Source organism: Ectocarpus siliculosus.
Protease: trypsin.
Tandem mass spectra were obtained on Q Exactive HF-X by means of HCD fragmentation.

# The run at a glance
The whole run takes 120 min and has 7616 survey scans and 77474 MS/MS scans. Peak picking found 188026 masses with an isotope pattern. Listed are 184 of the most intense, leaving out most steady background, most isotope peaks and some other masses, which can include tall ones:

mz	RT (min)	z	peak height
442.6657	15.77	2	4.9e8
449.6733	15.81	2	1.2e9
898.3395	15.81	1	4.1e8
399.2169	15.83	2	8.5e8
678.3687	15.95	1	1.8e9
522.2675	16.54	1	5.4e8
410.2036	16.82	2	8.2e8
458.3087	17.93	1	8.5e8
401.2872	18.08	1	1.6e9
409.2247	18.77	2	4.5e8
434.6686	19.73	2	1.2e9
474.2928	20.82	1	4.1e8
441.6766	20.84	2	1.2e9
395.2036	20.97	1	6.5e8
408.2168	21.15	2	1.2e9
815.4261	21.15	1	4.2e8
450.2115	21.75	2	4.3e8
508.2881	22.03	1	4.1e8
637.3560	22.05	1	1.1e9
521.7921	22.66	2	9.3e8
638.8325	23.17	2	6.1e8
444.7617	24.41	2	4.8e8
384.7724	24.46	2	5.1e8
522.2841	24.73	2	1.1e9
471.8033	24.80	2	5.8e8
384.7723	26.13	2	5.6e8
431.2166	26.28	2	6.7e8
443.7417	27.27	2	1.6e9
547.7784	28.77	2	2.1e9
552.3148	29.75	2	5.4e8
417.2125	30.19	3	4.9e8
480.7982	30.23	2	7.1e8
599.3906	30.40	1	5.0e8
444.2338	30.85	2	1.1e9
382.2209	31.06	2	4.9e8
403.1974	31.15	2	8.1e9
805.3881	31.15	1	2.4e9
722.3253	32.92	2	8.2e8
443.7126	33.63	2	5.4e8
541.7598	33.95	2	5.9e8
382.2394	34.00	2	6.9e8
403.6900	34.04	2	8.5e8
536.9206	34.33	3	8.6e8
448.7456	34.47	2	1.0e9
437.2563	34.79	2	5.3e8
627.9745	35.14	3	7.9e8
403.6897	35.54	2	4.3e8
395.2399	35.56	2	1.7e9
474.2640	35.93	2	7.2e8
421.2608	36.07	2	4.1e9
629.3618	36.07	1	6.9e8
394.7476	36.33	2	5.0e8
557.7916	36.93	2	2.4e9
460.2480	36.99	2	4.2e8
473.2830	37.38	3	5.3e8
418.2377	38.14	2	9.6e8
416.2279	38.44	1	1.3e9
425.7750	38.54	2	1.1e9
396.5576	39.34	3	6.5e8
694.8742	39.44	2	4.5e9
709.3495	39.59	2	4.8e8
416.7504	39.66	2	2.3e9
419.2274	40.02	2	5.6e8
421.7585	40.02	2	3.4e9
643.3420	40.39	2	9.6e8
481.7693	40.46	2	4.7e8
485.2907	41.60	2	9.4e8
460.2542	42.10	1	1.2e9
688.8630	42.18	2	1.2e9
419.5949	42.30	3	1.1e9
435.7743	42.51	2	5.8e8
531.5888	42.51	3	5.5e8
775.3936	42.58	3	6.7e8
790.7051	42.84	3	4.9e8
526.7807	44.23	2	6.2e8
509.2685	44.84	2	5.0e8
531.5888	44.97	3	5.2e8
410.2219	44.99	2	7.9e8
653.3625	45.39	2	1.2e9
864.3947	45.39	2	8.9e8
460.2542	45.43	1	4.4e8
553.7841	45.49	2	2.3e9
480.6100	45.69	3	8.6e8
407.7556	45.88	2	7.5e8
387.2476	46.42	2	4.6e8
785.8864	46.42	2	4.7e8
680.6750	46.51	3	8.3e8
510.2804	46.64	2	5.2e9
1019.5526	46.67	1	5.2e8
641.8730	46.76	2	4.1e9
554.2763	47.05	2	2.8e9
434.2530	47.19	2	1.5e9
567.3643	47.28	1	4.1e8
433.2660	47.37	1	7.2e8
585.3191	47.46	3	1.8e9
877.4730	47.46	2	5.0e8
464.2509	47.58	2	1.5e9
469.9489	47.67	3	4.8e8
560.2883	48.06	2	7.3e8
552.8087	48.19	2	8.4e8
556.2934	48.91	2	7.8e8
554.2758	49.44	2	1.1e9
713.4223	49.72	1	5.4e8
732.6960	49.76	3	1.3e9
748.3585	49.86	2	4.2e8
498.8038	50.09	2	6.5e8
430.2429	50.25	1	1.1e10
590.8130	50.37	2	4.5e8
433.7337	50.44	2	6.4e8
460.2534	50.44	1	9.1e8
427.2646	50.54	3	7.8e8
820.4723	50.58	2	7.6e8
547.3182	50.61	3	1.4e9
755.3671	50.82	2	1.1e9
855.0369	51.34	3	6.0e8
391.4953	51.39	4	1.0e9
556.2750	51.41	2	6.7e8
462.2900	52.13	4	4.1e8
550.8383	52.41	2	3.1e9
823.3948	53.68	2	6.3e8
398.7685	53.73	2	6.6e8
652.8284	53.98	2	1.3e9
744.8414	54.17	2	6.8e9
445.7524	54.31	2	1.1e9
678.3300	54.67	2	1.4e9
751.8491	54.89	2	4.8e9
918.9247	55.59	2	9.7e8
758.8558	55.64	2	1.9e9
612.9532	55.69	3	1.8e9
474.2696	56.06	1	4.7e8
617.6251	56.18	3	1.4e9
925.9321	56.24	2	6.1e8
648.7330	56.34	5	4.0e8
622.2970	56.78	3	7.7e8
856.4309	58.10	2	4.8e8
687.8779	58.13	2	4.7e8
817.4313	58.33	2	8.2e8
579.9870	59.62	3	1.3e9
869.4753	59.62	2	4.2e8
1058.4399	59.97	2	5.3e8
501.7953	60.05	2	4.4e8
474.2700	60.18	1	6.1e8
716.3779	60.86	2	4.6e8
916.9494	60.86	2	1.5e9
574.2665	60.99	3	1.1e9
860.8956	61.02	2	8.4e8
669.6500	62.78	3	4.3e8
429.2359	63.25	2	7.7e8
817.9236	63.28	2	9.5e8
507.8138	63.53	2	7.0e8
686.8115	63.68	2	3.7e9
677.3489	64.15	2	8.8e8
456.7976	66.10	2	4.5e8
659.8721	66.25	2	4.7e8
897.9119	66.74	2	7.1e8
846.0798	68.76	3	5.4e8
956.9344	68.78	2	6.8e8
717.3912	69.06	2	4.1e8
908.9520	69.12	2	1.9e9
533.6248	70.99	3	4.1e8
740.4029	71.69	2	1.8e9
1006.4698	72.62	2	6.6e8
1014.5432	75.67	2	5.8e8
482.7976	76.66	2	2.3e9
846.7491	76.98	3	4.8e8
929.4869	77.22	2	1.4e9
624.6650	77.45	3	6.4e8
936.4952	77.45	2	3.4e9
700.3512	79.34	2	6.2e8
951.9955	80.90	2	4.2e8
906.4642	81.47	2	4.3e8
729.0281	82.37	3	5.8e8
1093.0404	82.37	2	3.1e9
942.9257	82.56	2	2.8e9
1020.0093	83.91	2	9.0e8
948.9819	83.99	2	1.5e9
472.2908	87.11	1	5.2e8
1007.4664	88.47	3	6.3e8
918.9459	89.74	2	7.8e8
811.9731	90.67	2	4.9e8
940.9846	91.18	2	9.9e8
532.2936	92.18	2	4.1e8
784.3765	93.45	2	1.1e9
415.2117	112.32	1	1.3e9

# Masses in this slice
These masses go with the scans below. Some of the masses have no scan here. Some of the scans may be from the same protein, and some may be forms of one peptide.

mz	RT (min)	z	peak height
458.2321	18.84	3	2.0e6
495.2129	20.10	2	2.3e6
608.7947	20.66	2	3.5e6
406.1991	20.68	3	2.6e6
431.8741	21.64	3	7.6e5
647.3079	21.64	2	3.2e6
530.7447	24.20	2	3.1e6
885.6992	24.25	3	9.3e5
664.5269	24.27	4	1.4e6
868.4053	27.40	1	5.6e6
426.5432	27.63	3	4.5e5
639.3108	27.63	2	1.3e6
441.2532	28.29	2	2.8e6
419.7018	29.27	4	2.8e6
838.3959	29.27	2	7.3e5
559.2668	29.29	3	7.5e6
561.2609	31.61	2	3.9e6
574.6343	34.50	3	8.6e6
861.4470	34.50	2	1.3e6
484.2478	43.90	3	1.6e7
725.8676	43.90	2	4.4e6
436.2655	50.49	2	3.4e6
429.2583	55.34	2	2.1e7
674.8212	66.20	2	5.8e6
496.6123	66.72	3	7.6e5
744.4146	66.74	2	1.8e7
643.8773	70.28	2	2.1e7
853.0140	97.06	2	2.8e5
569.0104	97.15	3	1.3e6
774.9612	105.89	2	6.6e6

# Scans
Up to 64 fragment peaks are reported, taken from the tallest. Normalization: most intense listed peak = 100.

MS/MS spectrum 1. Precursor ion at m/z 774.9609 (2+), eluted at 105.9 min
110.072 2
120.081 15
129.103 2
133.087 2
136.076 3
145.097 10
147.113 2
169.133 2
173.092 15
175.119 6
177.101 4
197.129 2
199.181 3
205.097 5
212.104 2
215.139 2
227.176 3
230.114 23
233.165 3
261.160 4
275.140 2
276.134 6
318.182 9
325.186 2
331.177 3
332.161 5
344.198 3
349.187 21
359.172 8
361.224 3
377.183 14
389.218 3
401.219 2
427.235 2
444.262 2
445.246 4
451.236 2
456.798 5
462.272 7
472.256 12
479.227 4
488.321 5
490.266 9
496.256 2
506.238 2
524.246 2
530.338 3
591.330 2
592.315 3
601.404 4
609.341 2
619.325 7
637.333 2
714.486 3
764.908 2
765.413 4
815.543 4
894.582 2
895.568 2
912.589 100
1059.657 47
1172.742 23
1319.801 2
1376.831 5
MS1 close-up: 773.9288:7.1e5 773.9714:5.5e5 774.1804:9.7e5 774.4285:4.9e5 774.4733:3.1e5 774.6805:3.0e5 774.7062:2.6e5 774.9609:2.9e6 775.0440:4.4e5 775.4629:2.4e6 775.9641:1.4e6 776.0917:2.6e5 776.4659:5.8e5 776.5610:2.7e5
Top hit: TAGFLFPTLISLLR (almost certain, 99%)
Fragment matches: 120.081: imm. F, 145.097: a2, 173.092: b2, 175.119: y1, 177.101: internal GF-CO, 197.129: internal TL-H2O, 199.181: internal LI-CO, 205.097: internal GF, 212.104: b3-H2O, 215.139: internal TL, 227.176: internal LI, 230.114: b3, 233.165: internal FL-CO, 261.160: internal FL, 276.134: internal AGF, 318.182: internal GFL, 349.187: a4, 359.172: b4-H2O, 377.183: b4, 389.218: internal AGFL, 456.798: y8 2+, 462.272: a5, 472.256: b5-H2O, 488.321: y4, 490.266: b5, 601.404: y5, 609.341: a6, 619.325: b6-H2O, 637.333: b6, 714.486: y6, 815.543: y7, 894.582: y8-H2O, 895.568: y8-NH3, 912.589: y8, 1059.657: y9, 1172.742: y10, 1319.801: y11, 1376.831: y12

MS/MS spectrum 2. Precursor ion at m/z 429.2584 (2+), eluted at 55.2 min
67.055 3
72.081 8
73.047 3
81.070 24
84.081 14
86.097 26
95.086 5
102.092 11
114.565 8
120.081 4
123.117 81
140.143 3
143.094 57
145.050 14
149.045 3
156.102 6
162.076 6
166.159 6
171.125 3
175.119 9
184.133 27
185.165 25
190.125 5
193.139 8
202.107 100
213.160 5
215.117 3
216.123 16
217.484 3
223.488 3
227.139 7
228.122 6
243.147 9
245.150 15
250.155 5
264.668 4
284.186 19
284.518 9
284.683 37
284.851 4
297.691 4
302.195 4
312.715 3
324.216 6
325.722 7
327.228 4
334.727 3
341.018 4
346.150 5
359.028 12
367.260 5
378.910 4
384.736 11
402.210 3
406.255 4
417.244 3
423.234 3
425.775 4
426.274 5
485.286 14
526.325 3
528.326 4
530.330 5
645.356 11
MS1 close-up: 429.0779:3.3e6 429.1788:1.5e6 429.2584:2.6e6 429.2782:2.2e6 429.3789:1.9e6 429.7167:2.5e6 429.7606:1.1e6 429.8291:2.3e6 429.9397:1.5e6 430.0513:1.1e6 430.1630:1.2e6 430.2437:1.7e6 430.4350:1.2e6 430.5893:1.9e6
Top hit: LVDLLER (highly likely, 90%)
Fragment matches: 72.081: imm. V, 86.097: imm. L/I, 175.119: y1, 185.165: a2, 213.160: b2, 417.244: y3, 530.330: y4, 645.356: y5

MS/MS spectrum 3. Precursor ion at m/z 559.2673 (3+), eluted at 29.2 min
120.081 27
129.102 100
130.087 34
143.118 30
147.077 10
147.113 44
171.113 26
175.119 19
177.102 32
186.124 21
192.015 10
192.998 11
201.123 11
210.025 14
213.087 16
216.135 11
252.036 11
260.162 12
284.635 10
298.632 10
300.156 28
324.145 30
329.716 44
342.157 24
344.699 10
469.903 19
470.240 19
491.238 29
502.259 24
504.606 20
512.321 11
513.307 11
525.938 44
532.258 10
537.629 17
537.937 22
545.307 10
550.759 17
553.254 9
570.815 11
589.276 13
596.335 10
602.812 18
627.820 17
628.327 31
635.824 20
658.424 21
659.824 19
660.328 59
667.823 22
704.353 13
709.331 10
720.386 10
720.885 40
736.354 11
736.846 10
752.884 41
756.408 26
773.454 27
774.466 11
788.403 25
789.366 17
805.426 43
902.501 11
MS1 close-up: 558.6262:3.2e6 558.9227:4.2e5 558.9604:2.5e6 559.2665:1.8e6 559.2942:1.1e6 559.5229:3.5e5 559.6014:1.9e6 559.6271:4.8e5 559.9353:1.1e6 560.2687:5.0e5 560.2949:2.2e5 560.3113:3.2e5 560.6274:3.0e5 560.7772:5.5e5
Top hit: GFHGNM[+15.9949]NEDLRLEK (highly likely, 90%)
Fragment matches: 120.081: imm. F, 129.102: y1-H2O, 130.087: y1-NH3, 147.113: y1, 177.102: a2, 324.145: b3-H2O, 329.716: y5 2+, 342.157: b3, 491.238: y12 3+, 512.321: internal LRLE, 537.937: parent-CH4SO 3+, 635.824: y11-CH4SO 2+, 658.424: y5, 667.823: y11 2+, 704.353: y12-CH4SO 2+, 736.354: y12 2+, 773.454: y6, 902.501: y7

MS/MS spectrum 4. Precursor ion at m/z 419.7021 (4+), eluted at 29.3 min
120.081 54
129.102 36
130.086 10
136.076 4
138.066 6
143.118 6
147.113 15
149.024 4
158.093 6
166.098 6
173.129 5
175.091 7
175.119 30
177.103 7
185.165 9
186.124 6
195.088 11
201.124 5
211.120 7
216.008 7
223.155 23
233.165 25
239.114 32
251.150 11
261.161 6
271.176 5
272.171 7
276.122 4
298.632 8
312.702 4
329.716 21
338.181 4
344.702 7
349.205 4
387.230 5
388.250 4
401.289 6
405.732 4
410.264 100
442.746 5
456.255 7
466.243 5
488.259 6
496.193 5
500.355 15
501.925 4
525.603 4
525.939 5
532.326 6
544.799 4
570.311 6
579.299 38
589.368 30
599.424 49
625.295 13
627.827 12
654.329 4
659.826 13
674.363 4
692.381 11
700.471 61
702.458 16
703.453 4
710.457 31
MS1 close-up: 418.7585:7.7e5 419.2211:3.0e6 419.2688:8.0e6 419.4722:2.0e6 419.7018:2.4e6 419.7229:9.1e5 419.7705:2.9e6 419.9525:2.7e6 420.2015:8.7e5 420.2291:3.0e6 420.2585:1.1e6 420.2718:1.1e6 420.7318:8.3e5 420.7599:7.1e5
Top hit: GFHGNM[+15.9949]NEDLRLEK (about even, 60%)
Fragment matches: 120.081: imm. F, 129.102: y1-H2O, 130.086: y1-NH3, 147.113: y1, 177.103: a2, 329.716: y5 2+, 387.230: y6 2+, 442.746: y7-H2O 2+, 496.193: b5-NH3

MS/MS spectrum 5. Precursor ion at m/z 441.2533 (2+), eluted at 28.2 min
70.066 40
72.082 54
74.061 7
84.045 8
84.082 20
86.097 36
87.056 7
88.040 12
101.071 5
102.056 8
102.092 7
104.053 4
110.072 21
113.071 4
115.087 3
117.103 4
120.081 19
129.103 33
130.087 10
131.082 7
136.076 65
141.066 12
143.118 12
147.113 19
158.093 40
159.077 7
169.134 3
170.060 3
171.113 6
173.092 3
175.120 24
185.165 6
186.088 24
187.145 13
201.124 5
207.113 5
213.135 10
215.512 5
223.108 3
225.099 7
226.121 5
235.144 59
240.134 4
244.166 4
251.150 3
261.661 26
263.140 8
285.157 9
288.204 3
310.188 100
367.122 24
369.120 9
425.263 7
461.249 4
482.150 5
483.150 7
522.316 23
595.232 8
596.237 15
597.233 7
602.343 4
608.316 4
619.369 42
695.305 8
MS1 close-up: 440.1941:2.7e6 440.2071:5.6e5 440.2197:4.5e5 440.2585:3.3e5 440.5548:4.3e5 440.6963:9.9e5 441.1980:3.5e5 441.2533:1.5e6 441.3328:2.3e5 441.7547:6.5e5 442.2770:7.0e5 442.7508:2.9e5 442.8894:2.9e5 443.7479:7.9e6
Top hit: YVPPHLR (highly likely, 95%)
Fragment matches: 70.066: imm. P, 72.082: imm. V, 86.097: imm. L/I, 110.072: imm. H, 136.076: imm. Y, 158.093: y1-NH3, 175.120: y1, 235.144: a2, 251.150: internal HL, 261.661: y4 2+, 263.140: b2, 288.204: y2, 310.188: y5 2+, 425.263: y3, 522.316: y4, 602.343: y5-NH3, 619.369: y5

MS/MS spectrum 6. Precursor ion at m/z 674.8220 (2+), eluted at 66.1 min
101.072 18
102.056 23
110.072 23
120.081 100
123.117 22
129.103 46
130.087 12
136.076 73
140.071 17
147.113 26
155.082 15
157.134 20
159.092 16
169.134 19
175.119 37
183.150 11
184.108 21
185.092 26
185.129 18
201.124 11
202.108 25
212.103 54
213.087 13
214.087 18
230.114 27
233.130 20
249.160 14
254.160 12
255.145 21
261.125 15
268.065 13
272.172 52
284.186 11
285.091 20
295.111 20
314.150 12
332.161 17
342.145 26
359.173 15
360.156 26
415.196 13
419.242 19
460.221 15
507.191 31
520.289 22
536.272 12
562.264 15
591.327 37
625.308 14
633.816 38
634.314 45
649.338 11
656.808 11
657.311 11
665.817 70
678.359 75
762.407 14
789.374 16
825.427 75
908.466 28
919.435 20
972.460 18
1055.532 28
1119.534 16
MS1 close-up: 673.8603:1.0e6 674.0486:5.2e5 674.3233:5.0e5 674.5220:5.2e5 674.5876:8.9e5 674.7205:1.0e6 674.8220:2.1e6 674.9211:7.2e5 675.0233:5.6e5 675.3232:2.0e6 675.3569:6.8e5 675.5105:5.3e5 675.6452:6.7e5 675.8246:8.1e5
Top hit: QTFM[+15.9949]FSATFPR (almost certain, 99%)
Fragment matches: 101.072: a1, 120.081: imm. F, 175.119: y1, 212.103: b2-H2O, 213.087: b2-NH3, 230.114: b2, 254.160: y2-H2O, 255.145: y2-NH3, 272.172: y2, 295.111: internal FM[+15.9949], 359.173: b3-H2O, 360.156: b3-NH3, 419.242: y3, 460.221: b4-CH4SO, 507.191: b4-NH3, 520.289: y4, 591.327: y5, 665.817: parent-H2O 2+, 678.359: y6, 825.427: y7, 908.466: y8-CH4SO, 972.460: y8, 1055.532: y9-CH4SO, 1119.534: y9

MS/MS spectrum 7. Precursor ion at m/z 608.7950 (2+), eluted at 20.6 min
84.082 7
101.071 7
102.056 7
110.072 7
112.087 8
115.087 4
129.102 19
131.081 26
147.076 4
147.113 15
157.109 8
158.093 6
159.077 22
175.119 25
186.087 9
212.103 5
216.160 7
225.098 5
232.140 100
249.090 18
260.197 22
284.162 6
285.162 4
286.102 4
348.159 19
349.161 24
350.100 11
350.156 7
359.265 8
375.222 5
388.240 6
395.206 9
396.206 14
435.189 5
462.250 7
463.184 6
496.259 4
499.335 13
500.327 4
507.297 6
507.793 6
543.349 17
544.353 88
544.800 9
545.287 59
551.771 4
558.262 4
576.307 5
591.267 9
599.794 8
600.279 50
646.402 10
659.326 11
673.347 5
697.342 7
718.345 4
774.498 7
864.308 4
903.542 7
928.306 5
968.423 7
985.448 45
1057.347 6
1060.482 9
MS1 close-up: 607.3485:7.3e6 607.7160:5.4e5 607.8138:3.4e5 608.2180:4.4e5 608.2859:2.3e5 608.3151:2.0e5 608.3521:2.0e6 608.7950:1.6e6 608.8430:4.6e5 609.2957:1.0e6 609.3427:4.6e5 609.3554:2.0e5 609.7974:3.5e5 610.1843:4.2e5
Top hit: RGGPQYPNDGR (almost certain, 99%)
Fragment matches: 101.071: imm. Q, 112.087: imm. R-NH3, 157.109: y1-H2O, 158.093: y1-NH3, 175.119: y1, 212.103: internal GGP, 232.140: y2, 496.259: b5, 558.262: y5, 599.794: parent-H2O 2+, 600.279: parent-NH3 2+, 659.326: b6, 968.423: b9-NH3, 985.448: b9, 1060.482: y10
Probable co-eluting peptide: GQQEKFPVRK, 2+, precursor 608.84. Ions: 147.113: y1, 186.087: b2, 499.335: y4, 646.402: y5, 774.498: y6, 903.542: y7

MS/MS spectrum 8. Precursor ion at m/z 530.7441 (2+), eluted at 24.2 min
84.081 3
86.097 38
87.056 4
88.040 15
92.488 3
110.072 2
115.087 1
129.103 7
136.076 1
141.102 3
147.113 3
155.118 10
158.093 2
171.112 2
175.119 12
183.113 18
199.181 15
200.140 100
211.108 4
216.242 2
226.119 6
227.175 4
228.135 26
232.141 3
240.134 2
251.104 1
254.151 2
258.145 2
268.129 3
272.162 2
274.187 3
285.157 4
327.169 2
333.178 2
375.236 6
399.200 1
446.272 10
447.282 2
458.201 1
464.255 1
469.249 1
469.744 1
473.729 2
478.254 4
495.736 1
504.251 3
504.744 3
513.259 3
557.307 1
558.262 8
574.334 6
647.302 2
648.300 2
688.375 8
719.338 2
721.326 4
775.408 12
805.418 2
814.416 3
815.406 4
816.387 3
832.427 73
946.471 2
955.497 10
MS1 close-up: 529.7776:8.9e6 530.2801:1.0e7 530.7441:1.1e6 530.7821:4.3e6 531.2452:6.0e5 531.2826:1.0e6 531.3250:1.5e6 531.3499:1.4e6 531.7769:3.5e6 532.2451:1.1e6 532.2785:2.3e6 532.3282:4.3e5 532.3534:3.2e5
Compared with scan 7, the neutral mass is about 156.10 Da lighter. The peaks in common include that scan's y1, y2 and y5.
Top hit: GGPQYPNDGR (highly likely, 90%)
Fragment matches: 87.056: a2, 88.040: imm. D, 136.076: imm. Y, 158.093: y1-NH3, 175.119: y1, 232.141: y2, 473.729: y8 2+, 558.262: y5, 721.326: y6
Probable co-eluting peptide: NLGSNQATVR, 2+, precursor 530.28. Ions: 228.135: b2, 274.187: y2, 285.157: b3, 375.236: y3, 446.272: y4, 574.334: y5, 688.375: y6, 775.408: y7, 832.427: y8

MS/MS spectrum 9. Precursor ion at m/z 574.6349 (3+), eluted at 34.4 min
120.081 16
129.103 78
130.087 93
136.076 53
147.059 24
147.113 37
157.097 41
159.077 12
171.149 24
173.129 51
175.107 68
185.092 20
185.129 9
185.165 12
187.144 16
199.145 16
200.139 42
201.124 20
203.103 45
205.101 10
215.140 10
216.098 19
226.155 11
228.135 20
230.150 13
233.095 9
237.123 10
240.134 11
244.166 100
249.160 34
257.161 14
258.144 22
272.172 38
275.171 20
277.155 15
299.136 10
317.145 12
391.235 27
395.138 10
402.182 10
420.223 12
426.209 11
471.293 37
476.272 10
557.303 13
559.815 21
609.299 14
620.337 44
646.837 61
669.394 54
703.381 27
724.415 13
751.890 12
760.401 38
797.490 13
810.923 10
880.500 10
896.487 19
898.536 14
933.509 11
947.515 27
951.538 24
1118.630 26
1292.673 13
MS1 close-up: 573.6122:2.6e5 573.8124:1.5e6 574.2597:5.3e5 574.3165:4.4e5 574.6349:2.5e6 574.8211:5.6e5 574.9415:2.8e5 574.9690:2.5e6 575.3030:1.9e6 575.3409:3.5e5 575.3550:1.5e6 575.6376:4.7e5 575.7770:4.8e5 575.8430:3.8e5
Top hit: TTNLC[+71.0371]GYTKPTPVQK (highly likely, 90%)
Fragment matches: 129.103: y1-H2O, 130.087: y1-NH3, 136.076: imm. Y, 147.113: y1, 175.107: a2, 185.092: b2-H2O, 200.139: internal NL-CO, 203.103: b2, 216.098: internal TN, 226.155: internal KP, 228.135: internal NL, 230.150: internal TK, 257.161: y2-H2O, 258.144: y2-NH3, 275.171: y2, 299.136: b3-H2O, 317.145: b3, 395.138: internal C[+71.0371]GY, 402.182: internal NLC[+71.0371], 471.293: y4, 559.815: y10 2+, 646.837: y11 2+, 669.394: y6, 703.381: y12 2+, 751.890: y13-NH3 2+, 760.401: y13 2+, 797.490: y7, 810.923: y14 2+, 898.536: y8, 1118.630: y10, 1292.673: y11

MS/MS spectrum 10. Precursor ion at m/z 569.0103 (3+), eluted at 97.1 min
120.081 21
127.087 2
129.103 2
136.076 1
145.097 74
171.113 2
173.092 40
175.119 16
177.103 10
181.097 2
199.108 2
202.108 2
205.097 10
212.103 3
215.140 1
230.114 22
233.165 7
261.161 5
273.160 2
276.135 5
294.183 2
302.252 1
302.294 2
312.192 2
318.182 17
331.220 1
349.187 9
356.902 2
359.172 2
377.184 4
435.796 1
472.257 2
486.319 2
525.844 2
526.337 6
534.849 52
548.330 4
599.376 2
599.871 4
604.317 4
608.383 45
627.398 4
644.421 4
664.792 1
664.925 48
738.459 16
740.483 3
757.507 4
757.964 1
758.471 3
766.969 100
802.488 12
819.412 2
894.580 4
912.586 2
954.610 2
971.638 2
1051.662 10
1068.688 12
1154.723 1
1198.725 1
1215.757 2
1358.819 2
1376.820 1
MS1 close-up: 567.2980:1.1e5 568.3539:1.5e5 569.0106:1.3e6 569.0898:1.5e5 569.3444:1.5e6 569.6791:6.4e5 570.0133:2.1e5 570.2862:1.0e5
Against scan 1, this peptide measures about 156.10 Da heavier. Recurring here: scan 1's b2, b3, b4 and y1. Shifted by that mass, divided by the ion's charge: that scan's y4 to 644.421 (y5 here), y5 to 757.507 (y6 here), y7 to 971.638 (y8 here), y8 to 1068.688 (y9 here), y8 2+ to 534.849 (y9 2+ here).
Top hit: TAGFLFPTLISLLRR (almost certain, 99%)
Fragment matches: 120.081: imm. F, 145.097: a2, 171.113: internal PT-CO, 173.092: b2, 175.119: y1, 177.103: internal GF-CO, 181.097: internal PT-H2O, 199.108: internal PT, 205.097: internal GF, 212.103: b3-H2O, 215.140: internal TL, 230.114: b3, 233.165: internal FL-CO, 261.161: internal FL, 276.135: internal AGF, 294.183: internal PTL-H2O, 312.192: internal PTL, 318.182: internal GFL, 331.220: y2, 349.187: a4, 359.172: b4-H2O, 377.184: b4, 435.796: y7 2+, 472.257: b5-H2O, 486.319: y8 2+, 525.844: y9-H2O 2+, 526.337: y9-NH3 2+, 534.849: y9 2+, 599.376: y10-H2O 2+, 599.871: y10-NH3 2+, 608.383: y10 2+, 627.398: y5-NH3, 644.421: y5, 664.925: y11 2+, 738.459: y12 2+, 740.483: y6-NH3, 757.507: y6, 757.964: y13-H2O 2+, 766.969: y13 2+, 802.488: y14 2+, 954.610: y8-NH3, 971.638: y8, 1051.662: y9-NH3, 1068.688: y9, 1198.725: y10-NH3, 1215.757: y10

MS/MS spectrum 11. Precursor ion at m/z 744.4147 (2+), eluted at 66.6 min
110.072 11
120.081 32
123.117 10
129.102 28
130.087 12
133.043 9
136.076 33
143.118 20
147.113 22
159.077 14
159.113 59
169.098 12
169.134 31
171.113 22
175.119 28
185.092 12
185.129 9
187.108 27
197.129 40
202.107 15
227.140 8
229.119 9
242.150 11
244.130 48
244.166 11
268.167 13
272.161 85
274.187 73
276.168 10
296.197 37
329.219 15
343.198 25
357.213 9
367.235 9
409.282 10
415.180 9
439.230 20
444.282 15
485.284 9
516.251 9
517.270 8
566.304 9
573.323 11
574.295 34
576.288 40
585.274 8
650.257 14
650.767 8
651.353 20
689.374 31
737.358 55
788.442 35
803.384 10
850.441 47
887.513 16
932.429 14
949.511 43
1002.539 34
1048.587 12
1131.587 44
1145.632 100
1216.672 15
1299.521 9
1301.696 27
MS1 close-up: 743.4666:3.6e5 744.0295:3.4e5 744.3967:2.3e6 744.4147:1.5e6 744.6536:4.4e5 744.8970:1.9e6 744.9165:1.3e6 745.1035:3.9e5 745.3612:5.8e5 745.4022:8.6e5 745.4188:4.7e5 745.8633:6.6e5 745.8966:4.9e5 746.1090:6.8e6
Top hit: TGIAPVVIYGGADVR (almost certain, 99%)
Fragment matches: 136.076: imm. Y, 159.077: b2, 175.119: y1, 242.150: internal GIA, 244.166: a3, 268.167: internal APV, 272.161: b3, 274.187: y2, 296.197: internal PVV, 343.198: b4, 367.235: internal APVV, 409.282: internal PVVI, 517.270: y5, 573.323: y11 2+, 574.295: y6, 737.358: y7, 850.441: y8, 949.511: y9, 1048.587: y10, 1145.632: y11, 1216.672: y12
Probable co-eluting peptide: SVGLEDVVLHYTR, 2+, precursor 744.40. Ions: 187.108: b2, 244.130: b3, 276.168: y2, 357.213: b4, 439.230: y3, 576.288: y4, 689.374: y5, 788.442: y6, 887.513: y7, 1002.539: y8, 1131.587: y9

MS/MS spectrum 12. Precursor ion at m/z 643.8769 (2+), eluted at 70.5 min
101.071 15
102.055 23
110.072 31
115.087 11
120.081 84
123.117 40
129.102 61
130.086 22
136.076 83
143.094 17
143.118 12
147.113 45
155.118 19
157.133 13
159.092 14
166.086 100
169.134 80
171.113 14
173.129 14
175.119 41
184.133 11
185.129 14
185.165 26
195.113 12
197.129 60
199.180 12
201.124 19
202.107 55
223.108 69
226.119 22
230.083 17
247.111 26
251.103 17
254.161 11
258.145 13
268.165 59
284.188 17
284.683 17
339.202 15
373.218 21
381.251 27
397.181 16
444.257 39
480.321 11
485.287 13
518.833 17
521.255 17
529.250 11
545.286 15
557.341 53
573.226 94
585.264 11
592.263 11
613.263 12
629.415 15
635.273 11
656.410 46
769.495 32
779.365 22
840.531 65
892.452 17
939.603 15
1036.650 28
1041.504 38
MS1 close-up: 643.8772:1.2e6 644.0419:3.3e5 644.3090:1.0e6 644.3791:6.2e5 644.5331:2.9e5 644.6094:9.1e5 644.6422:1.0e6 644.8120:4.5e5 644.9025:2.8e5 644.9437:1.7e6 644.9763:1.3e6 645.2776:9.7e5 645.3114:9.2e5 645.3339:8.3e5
Top hit: SYPVALVLAPTR (almost certain, 99%)
Fragment matches: 136.076: imm. Y, 175.119: y1, 223.108: a2, 251.103: b2, 268.165: internal PVA, 373.218: y3, 381.251: internal PVAL, 444.257: y4, 480.321: internal PVALV, 518.833: y10 2+, 557.341: y5, 656.410: y6, 769.495: y7, 840.531: y8, 939.603: y9, 1036.650: y10

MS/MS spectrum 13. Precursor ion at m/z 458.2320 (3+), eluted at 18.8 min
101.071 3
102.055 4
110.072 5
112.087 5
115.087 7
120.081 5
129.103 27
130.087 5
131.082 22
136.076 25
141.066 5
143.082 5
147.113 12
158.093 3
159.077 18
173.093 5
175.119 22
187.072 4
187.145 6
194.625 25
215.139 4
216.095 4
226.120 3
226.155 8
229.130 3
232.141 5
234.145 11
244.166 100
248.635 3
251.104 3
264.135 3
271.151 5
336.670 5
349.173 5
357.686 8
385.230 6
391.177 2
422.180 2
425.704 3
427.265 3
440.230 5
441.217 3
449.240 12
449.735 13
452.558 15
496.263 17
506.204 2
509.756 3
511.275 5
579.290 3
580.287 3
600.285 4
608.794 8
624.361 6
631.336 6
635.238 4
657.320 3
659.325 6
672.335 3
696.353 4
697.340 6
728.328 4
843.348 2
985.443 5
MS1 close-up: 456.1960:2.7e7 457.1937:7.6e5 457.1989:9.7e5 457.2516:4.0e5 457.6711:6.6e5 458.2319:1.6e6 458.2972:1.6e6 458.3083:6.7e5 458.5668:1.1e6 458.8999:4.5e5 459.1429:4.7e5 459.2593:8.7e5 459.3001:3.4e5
Against scan 7, the neutral mass is about 156.10 Da heavier. Recurring here: scan 7's b5, b6, b9 and y1.
Top hit: RGGPQYPNDGRR (almost certain, 99%)
Fragment matches: 101.071: imm. Q, 112.087: imm. R-NH3, 136.076: imm. Y, 158.093: y1-NH3, 175.119: y1, 194.625: y3 2+, 248.635: b5 2+, 271.151: b3, 349.173: y6-NH3 2+, 357.686: y6 2+, 452.558: parent-NH3 3+, 496.263: b5, 580.287: y10 2+, 600.285: y5-NH3, 608.794: y11 2+, 631.336: a6, 659.325: b6, 696.353: y6-H2O, 697.340: y6-NH3, 985.443: b9

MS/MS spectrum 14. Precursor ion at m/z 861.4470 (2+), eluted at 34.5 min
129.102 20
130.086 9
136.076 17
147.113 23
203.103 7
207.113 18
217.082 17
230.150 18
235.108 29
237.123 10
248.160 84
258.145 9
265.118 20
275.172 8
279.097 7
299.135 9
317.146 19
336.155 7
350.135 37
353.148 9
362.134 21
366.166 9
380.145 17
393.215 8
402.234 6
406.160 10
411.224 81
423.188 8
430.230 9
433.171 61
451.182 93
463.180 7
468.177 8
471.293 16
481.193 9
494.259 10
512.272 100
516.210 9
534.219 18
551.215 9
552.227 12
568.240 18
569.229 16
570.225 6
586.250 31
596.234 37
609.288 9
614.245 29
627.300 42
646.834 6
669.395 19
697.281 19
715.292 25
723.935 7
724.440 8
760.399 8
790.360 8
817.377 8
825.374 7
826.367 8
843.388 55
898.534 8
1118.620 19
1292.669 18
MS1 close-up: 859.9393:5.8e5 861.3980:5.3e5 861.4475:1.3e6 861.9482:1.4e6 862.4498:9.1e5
Same neutral mass as scan 9, in a different charge state and at about the same time. The peaks in common include that scan's y2, y4, y6, y8, y10, y11, y11 2+ and y13 2+.
Top hit: TTNLC[+71.0371]GYTKPTPVQK (highly likely, 90%)
Fragment matches: 129.102: y1-H2O, 130.086: y1-NH3, 136.076: imm. Y, 147.113: y1, 203.103: b2, 258.145: y2-NH3, 275.172: y2, 299.135: b3-H2O, 317.146: b3, 402.234: a4, 430.230: b4, 471.293: y4, 646.834: y11 2+, 669.395: y6, 760.399: y13 2+, 898.534: y8, 1118.620: y10, 1292.669: y11

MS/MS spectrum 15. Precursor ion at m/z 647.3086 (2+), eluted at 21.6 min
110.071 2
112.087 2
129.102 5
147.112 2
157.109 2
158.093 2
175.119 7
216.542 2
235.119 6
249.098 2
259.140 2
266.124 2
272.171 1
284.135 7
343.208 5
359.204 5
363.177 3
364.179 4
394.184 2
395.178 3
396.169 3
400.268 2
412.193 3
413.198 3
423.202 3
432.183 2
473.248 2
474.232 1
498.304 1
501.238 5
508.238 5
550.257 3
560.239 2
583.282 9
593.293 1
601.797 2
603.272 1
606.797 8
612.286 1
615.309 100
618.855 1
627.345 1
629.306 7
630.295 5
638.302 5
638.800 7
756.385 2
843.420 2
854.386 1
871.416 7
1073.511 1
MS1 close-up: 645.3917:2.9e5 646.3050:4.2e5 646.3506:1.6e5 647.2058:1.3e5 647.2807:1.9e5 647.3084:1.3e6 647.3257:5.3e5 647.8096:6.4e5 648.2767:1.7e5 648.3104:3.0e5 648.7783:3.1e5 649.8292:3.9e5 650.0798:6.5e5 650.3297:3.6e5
Top hit: RIVEEEDM[+15.9949]TR (highly likely, 90%)
Fragment matches: 112.087: imm. R-NH3, 157.109: y1-H2O, 158.093: y1-NH3, 175.119: y1, 259.140: y2-NH3, 359.204: y3-CH4SO, 423.202: y3, 474.232: y4-CH4SO, 498.304: b4, 603.272: y5-CH4SO, 615.309: parent-CH4SO 2+, 627.345: b5, 638.302: parent-H2O 2+, 638.800: parent-NH3 2+, 756.385: b6, 843.420: a7, 854.386: b7-NH3, 871.416: b7, 1073.511: y9-CH4SO

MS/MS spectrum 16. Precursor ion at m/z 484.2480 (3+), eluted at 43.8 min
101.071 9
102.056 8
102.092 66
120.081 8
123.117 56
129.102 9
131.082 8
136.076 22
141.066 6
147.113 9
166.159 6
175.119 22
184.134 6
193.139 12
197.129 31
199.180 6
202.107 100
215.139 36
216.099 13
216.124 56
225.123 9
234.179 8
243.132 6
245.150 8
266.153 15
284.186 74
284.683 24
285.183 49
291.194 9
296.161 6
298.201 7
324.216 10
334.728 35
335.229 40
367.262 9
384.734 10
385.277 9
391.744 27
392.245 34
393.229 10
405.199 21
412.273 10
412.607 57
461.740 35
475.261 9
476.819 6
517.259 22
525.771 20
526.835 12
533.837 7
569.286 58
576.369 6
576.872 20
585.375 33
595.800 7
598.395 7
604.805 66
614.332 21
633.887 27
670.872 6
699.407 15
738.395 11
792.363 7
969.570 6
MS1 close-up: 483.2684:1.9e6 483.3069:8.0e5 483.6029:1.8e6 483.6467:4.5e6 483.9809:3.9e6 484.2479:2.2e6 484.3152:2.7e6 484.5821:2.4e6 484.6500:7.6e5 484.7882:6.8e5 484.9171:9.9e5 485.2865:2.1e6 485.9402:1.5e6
Top hit: ELASQIYDEARR (almost certain, 99%)
Fragment matches: 101.071: imm. Q, 102.056: a1, 136.076: imm. Y, 175.119: y1, 215.139: a2, 225.123: b2-H2O, 243.132: b2, 266.153: y4 2+, 296.161: b3-H2O, 405.199: y6 2+, 461.740: y7 2+, 517.259: y8-NH3 2+, 525.771: y8 2+, 569.286: y9 2+, 595.800: y10-H2O 2+, 604.805: y10 2+, 792.363: y6-NH3

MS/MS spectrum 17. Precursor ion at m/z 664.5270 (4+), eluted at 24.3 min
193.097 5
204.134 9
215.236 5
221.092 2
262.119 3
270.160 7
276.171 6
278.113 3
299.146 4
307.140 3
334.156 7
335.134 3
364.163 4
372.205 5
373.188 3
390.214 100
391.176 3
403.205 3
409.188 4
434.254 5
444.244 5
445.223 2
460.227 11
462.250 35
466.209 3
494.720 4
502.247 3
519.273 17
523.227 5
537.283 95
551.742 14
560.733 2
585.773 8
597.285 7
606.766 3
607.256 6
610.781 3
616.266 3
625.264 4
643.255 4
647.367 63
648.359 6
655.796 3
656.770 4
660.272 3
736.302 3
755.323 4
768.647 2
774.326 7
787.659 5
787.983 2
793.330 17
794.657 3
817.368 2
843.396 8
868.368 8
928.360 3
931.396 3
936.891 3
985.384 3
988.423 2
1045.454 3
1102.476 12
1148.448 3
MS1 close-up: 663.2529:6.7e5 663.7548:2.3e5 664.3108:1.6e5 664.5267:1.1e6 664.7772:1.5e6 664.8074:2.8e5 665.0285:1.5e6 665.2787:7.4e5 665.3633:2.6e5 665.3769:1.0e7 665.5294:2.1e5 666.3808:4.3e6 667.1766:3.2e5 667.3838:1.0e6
Top hit: GGYGGGGGGYHGGGGGGYQGGGGGGYHGGGGGR (highly likely, 90%)
Fragment matches: 278.113: b3, 299.146: y7 2+, 307.140: a4, 335.134: b4, 403.205: y5, 409.188: y9 2+, 460.227: y6, 466.209: y11 2+, 494.720: y12 2+, 523.227: y13 2+, 551.742: y14 2+, 597.285: y7, 607.256: y15-NH3 2+, 660.272: parent-NH3 4+, 736.302: y27 3+, 755.323: y28 3+, 774.326: y29 3+, 793.330: y30 3+, 817.368: y9, 868.368: y22 2+, 936.891: y23 2+, 988.423: y12, 1045.454: y13, 1102.476: y14, 1148.448: b15

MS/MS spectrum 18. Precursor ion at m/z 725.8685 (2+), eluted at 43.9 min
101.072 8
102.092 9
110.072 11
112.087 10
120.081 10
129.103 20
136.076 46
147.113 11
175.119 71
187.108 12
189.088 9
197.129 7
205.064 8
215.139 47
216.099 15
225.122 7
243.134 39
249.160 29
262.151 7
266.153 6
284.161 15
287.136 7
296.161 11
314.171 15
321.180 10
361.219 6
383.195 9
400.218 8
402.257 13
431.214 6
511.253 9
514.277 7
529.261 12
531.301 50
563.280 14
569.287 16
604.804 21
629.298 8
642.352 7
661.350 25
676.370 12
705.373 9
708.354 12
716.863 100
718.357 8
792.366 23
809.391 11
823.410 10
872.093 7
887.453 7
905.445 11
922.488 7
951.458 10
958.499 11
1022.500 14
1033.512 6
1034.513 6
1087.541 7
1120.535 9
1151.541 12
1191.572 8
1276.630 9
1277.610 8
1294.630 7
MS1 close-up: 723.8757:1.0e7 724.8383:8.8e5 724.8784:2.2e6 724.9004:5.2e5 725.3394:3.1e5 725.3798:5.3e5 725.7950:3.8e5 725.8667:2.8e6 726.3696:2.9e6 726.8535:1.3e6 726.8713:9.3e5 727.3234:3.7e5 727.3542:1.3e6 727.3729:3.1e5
Same neutral mass as scan 16, in a different charge state and at about the same time. Shared peaks include that scan's b2, y1, y9 2+ and y10 2+.
Top hit: ELASQIYDEARR (almost certain, 99%)
Fragment matches: 101.072: imm. Q, 112.087: imm. R-NH3, 136.076: imm. Y, 175.119: y1, 215.139: a2, 216.099: internal SQ, 225.122: b2-H2O, 243.134: b2, 287.136: internal ASQ, 296.161: b3-H2O, 314.171: b3, 383.195: b4-H2O, 400.218: internal LASQ, 402.257: y3, 511.253: b5-H2O, 514.277: y4-NH3, 529.261: b5, 531.301: y4, 569.287: y9 2+, 604.804: y10 2+, 629.298: y5-NH3, 642.352: b6, 661.350: y11 2+, 716.863: parent-H2O 2+, 792.366: y6-NH3, 809.391: y6, 905.445: y7-NH3, 1033.512: y8-NH3, 1034.513: y8-NH3 isotope, 1191.572: y10-NH3, 1276.630: b11
Probable co-eluting peptide: STIEAQM[+15.9949]LSDVSR, 2+, precursor 726.85. Ions: 189.088: b2, 262.151: y2, 361.219: y3, 431.214: b4, 563.280: y5, 951.458: y8, 1022.500: y9, 1151.541: y10

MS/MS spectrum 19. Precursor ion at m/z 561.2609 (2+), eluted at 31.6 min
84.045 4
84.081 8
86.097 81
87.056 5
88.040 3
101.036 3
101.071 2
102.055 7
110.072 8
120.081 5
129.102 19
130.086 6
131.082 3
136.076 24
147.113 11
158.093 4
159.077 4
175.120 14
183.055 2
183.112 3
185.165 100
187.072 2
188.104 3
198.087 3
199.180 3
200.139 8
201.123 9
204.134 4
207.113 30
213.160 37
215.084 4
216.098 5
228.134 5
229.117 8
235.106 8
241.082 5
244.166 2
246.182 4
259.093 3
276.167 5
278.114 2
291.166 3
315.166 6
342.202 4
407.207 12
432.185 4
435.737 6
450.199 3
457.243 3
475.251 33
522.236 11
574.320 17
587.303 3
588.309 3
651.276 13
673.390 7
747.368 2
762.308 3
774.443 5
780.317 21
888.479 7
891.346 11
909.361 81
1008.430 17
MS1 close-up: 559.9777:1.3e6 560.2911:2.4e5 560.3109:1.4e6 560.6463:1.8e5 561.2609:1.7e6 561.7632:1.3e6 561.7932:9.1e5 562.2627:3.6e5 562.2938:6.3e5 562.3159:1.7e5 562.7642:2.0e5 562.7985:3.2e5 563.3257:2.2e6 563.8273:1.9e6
Top hit: IVEEEDMTR (almost certain, 99%)
Fragment matches: 84.045: imm. E-H2O, 86.097: imm. L/I, 88.040: imm. D, 102.055: imm. E, 158.093: y1-NH3, 175.120: y1, 185.165: a2, 201.123: internal VE-CO, 213.160: b2, 229.117: internal VE, 241.082: internal EE-H2O, 259.093: internal EE, 276.167: y2, 342.202: b3, 407.207: y3, 522.236: y4, 651.276: y5, 762.308: y6-H2O, 780.317: y6, 891.346: y7-H2O, 909.361: y7, 1008.430: y8
Probable co-eluting peptide: AYNTVVPSSGK, 2+, precursor 561.79. Ions: 147.113: y1, 204.134: y2, 235.106: b2, 291.166: y3, 450.199: b4, 475.251: y5, 574.320: y6, 673.390: y7, 888.479: y9

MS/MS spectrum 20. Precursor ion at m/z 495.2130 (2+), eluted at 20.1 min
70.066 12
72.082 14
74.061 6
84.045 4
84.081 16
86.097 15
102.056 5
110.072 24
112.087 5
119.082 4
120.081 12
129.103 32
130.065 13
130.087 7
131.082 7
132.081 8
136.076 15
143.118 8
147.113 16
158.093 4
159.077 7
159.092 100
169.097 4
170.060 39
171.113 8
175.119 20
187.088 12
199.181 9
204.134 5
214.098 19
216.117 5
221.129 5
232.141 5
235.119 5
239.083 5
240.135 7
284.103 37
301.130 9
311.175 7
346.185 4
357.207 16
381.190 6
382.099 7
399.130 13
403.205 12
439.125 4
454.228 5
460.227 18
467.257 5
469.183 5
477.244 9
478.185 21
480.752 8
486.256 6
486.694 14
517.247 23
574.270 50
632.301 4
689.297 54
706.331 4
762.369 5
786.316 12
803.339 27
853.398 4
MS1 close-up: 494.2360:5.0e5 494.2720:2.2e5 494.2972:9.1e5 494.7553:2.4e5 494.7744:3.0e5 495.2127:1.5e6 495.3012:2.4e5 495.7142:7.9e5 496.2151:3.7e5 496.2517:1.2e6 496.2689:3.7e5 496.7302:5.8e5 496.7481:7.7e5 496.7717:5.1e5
Top hit: WNDGGGGGGGR (almost certain, 99%)
Fragment matches: 112.087: imm. R-NH3, 158.093: y1-NH3, 159.092: imm. W, 175.119: y1, 232.141: y2, 284.103: b2-NH3, 301.130: b2, 346.185: y4, 399.130: b3-NH3, 403.205: y5, 460.227: y6, 517.247: y7, 574.270: y8, 689.297: y9, 786.316: y10-NH3, 803.339: y10

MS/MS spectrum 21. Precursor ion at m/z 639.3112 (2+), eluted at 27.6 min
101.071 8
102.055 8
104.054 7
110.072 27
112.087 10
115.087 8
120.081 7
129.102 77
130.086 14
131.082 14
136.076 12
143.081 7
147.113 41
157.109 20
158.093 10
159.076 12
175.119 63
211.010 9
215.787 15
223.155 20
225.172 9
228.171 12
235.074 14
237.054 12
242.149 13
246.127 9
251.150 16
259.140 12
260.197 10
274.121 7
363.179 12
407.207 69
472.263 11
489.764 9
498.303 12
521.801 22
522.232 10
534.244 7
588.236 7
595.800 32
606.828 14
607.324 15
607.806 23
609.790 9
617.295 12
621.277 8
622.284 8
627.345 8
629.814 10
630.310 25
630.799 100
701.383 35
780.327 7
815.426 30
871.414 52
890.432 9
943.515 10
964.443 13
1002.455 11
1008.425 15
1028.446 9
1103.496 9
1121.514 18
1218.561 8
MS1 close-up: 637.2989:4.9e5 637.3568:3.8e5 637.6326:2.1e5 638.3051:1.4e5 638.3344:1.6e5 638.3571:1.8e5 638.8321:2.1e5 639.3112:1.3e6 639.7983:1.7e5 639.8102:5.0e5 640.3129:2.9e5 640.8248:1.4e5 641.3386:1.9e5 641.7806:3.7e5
Against scan 15, this peptide measures about 15.99 Da lighter. Shared peaks include scan 15's b4, b5, b7 and y1. Shifted by that mass: scan 15's y3 to 407.207.
Top hit: RIVEEEDMTR (almost certain, 99%)
Fragment matches: 102.055: imm. E, 104.054: imm. M, 112.087: imm. R-NH3, 157.109: y1-H2O, 158.093: y1-NH3, 175.119: y1, 259.140: y2-NH3, 407.207: y3, 498.303: b4, 522.232: y4, 627.345: b5, 630.310: parent-H2O 2+, 630.799: parent-NH3 2+, 871.414: b7, 1002.455: b8, 1008.425: y8, 1103.496: b9, 1121.514: y9

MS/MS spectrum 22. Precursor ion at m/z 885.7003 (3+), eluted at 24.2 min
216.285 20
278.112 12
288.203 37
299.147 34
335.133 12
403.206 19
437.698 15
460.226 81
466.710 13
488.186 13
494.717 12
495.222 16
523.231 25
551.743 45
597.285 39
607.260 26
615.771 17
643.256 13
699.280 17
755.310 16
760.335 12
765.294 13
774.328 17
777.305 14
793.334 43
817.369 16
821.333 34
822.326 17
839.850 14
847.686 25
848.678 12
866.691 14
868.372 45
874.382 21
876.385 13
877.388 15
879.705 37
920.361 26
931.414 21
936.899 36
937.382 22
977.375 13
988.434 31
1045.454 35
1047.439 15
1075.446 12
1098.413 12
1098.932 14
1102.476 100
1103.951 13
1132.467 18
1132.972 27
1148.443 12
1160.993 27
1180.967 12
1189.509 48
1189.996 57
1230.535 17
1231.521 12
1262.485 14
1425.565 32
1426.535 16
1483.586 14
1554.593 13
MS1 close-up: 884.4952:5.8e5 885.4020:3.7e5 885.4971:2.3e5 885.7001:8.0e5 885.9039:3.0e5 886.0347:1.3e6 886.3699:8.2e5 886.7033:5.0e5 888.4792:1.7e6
Same neutral mass as scan 17, in a different charge state and at about the same time. The peaks in common include scan 17's y12 2+, y13, y13 2+, y14, y14 2+, y22 2+, y23 2+ and y30 3+.
Top hit: GGYGGGGGGYHGGGGGGYQGGGGGGYHGGGGGR (almost certain, 99%)
Fragment matches: 278.112: b3, 299.147: y7 2+, 335.133: b4, 403.206: y5, 437.698: y10 2+, 460.226: y6, 488.186: b7-H2O, 494.717: y12 2+, 523.231: y13 2+, 551.743: y14 2+, 597.285: y7, 607.260: y15-NH3 2+, 615.771: y15 2+, 760.335: y8, 765.294: b10-H2O, 774.328: y19-NH3 2+, 777.305: b19 2+, 793.334: y30 3+, 817.369: y9, 839.850: y21 2+, 847.686: y31 3+, 866.691: y32 3+, 868.372: y22 2+, 874.382: y10, 879.705: parent-H2O 3+, 920.361: b11, 931.414: y11, 936.899: y23 2+, 977.375: b12, 988.434: y12, 1045.454: y13, 1075.446: y26 2+, 1102.476: y14, 1103.951: y27 2+, 1132.467: y28 2+, 1132.972: y28 2+ isotope, 1148.443: b15, 1160.993: y29 2+, 1180.967: y30-NH3 2+, 1189.509: y30 2+, 1230.535: y15, 1262.485: b17, 1425.565: b18

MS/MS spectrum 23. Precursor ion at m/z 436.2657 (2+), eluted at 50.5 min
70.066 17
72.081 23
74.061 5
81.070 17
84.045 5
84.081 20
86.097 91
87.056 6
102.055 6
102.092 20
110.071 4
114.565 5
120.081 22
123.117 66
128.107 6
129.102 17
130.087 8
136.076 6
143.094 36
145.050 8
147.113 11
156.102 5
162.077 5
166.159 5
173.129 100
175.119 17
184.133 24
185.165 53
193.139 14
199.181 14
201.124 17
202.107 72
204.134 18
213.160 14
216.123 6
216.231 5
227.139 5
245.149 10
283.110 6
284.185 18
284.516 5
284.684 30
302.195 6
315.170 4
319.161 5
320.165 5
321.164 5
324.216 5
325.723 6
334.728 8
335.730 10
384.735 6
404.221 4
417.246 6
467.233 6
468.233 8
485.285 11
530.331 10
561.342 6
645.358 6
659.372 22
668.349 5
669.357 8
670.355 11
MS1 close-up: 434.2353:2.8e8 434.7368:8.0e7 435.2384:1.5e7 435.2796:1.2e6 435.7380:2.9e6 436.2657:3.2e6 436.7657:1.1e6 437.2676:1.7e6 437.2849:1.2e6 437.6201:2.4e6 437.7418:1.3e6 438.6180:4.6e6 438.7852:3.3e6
Top hit: no confident match

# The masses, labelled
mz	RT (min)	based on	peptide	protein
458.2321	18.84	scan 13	RGGPQYPNDGRR	RNA helicase (D8LH21)
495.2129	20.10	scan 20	WNDGGGGGGGR	RNA helicase (D8LH21)
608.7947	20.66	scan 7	RGGPQYPNDGR	RNA helicase (D8LH21)
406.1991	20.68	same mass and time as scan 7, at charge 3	RGGPQYPNDGR	RNA helicase (D8LH21)
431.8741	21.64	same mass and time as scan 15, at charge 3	RIVEEEDM[+15.9949]TR	RNA helicase (D8LH21)
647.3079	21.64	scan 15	RIVEEEDM[+15.9949]TR	RNA helicase (D8LH21)
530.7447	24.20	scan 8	GGPQYPNDGR	RNA helicase (D8LH21)
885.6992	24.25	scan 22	GGYGGGGGGYHGGGGGGYQGGGGGGYHGGGGGR	RNA helicase (D8LH21)
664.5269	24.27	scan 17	GGYGGGGGGYHGGGGGGYQGGGGGGYHGGGGGR	RNA helicase (D8LH21)
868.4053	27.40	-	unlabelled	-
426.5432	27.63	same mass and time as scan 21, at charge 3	RIVEEEDMTR	RNA helicase (D8LH21)
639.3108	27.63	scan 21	RIVEEEDMTR	RNA helicase (D8LH21)
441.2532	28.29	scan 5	YVPPHLR	RNA helicase (D8LH21)
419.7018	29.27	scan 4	GFHGNM[+15.9949]NEDLRLEK (uncertain)	RNA helicase (D8LH21), if the peptide is right
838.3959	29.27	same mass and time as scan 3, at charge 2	GFHGNM[+15.9949]NEDLRLEK	RNA helicase (D8LH21)
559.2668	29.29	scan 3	GFHGNM[+15.9949]NEDLRLEK	RNA helicase (D8LH21)
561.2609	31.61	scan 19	IVEEEDMTR	RNA helicase (D8LH21)
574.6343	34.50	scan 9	TTNLC[+71.0371]GYTKPTPVQK	RNA helicase (D8LH21)
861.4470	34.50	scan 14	TTNLC[+71.0371]GYTKPTPVQK	RNA helicase (D8LH21)
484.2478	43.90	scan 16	ELASQIYDEARR	RNA helicase (D8LH21)
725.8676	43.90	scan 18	ELASQIYDEARR	RNA helicase (D8LH21)
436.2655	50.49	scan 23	unlabelled	-
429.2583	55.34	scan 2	LVDLLER	RNA helicase (D8LH21)
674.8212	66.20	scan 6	QTFM[+15.9949]FSATFPR	RNA helicase (D8LH21)
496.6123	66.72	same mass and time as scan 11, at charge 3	TGIAPVVIYGGADVR	RNA helicase (D8LH21)
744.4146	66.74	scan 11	TGIAPVVIYGGADVR	RNA helicase (D8LH21)
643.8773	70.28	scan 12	SYPVALVLAPTR	RNA helicase (D8LH21)
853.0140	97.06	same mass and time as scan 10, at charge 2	TAGFLFPTLISLLRR	RNA helicase (D8LH21)
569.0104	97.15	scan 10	TAGFLFPTLISLLRR	RNA helicase (D8LH21)
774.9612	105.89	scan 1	TAGFLFPTLISLLR	RNA helicase (D8LH21)

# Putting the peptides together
- Scans 1, 2, 3, 5, 6, 7, 8, 9, 10, 11, 12, 13, 14, 15, 16, 17, 18, 19, 20, 21 and 22: 17 peptides of RNA helicase (Esi_0186_0022, D8LH21). These scans cover residues 7-13, 94-126, 142-152, 161-174, 223-237, 260-285, 287-310, 315-329, 349-355, 385-394 and 399-409 of its 699 residues. Scan 4 may belong here too.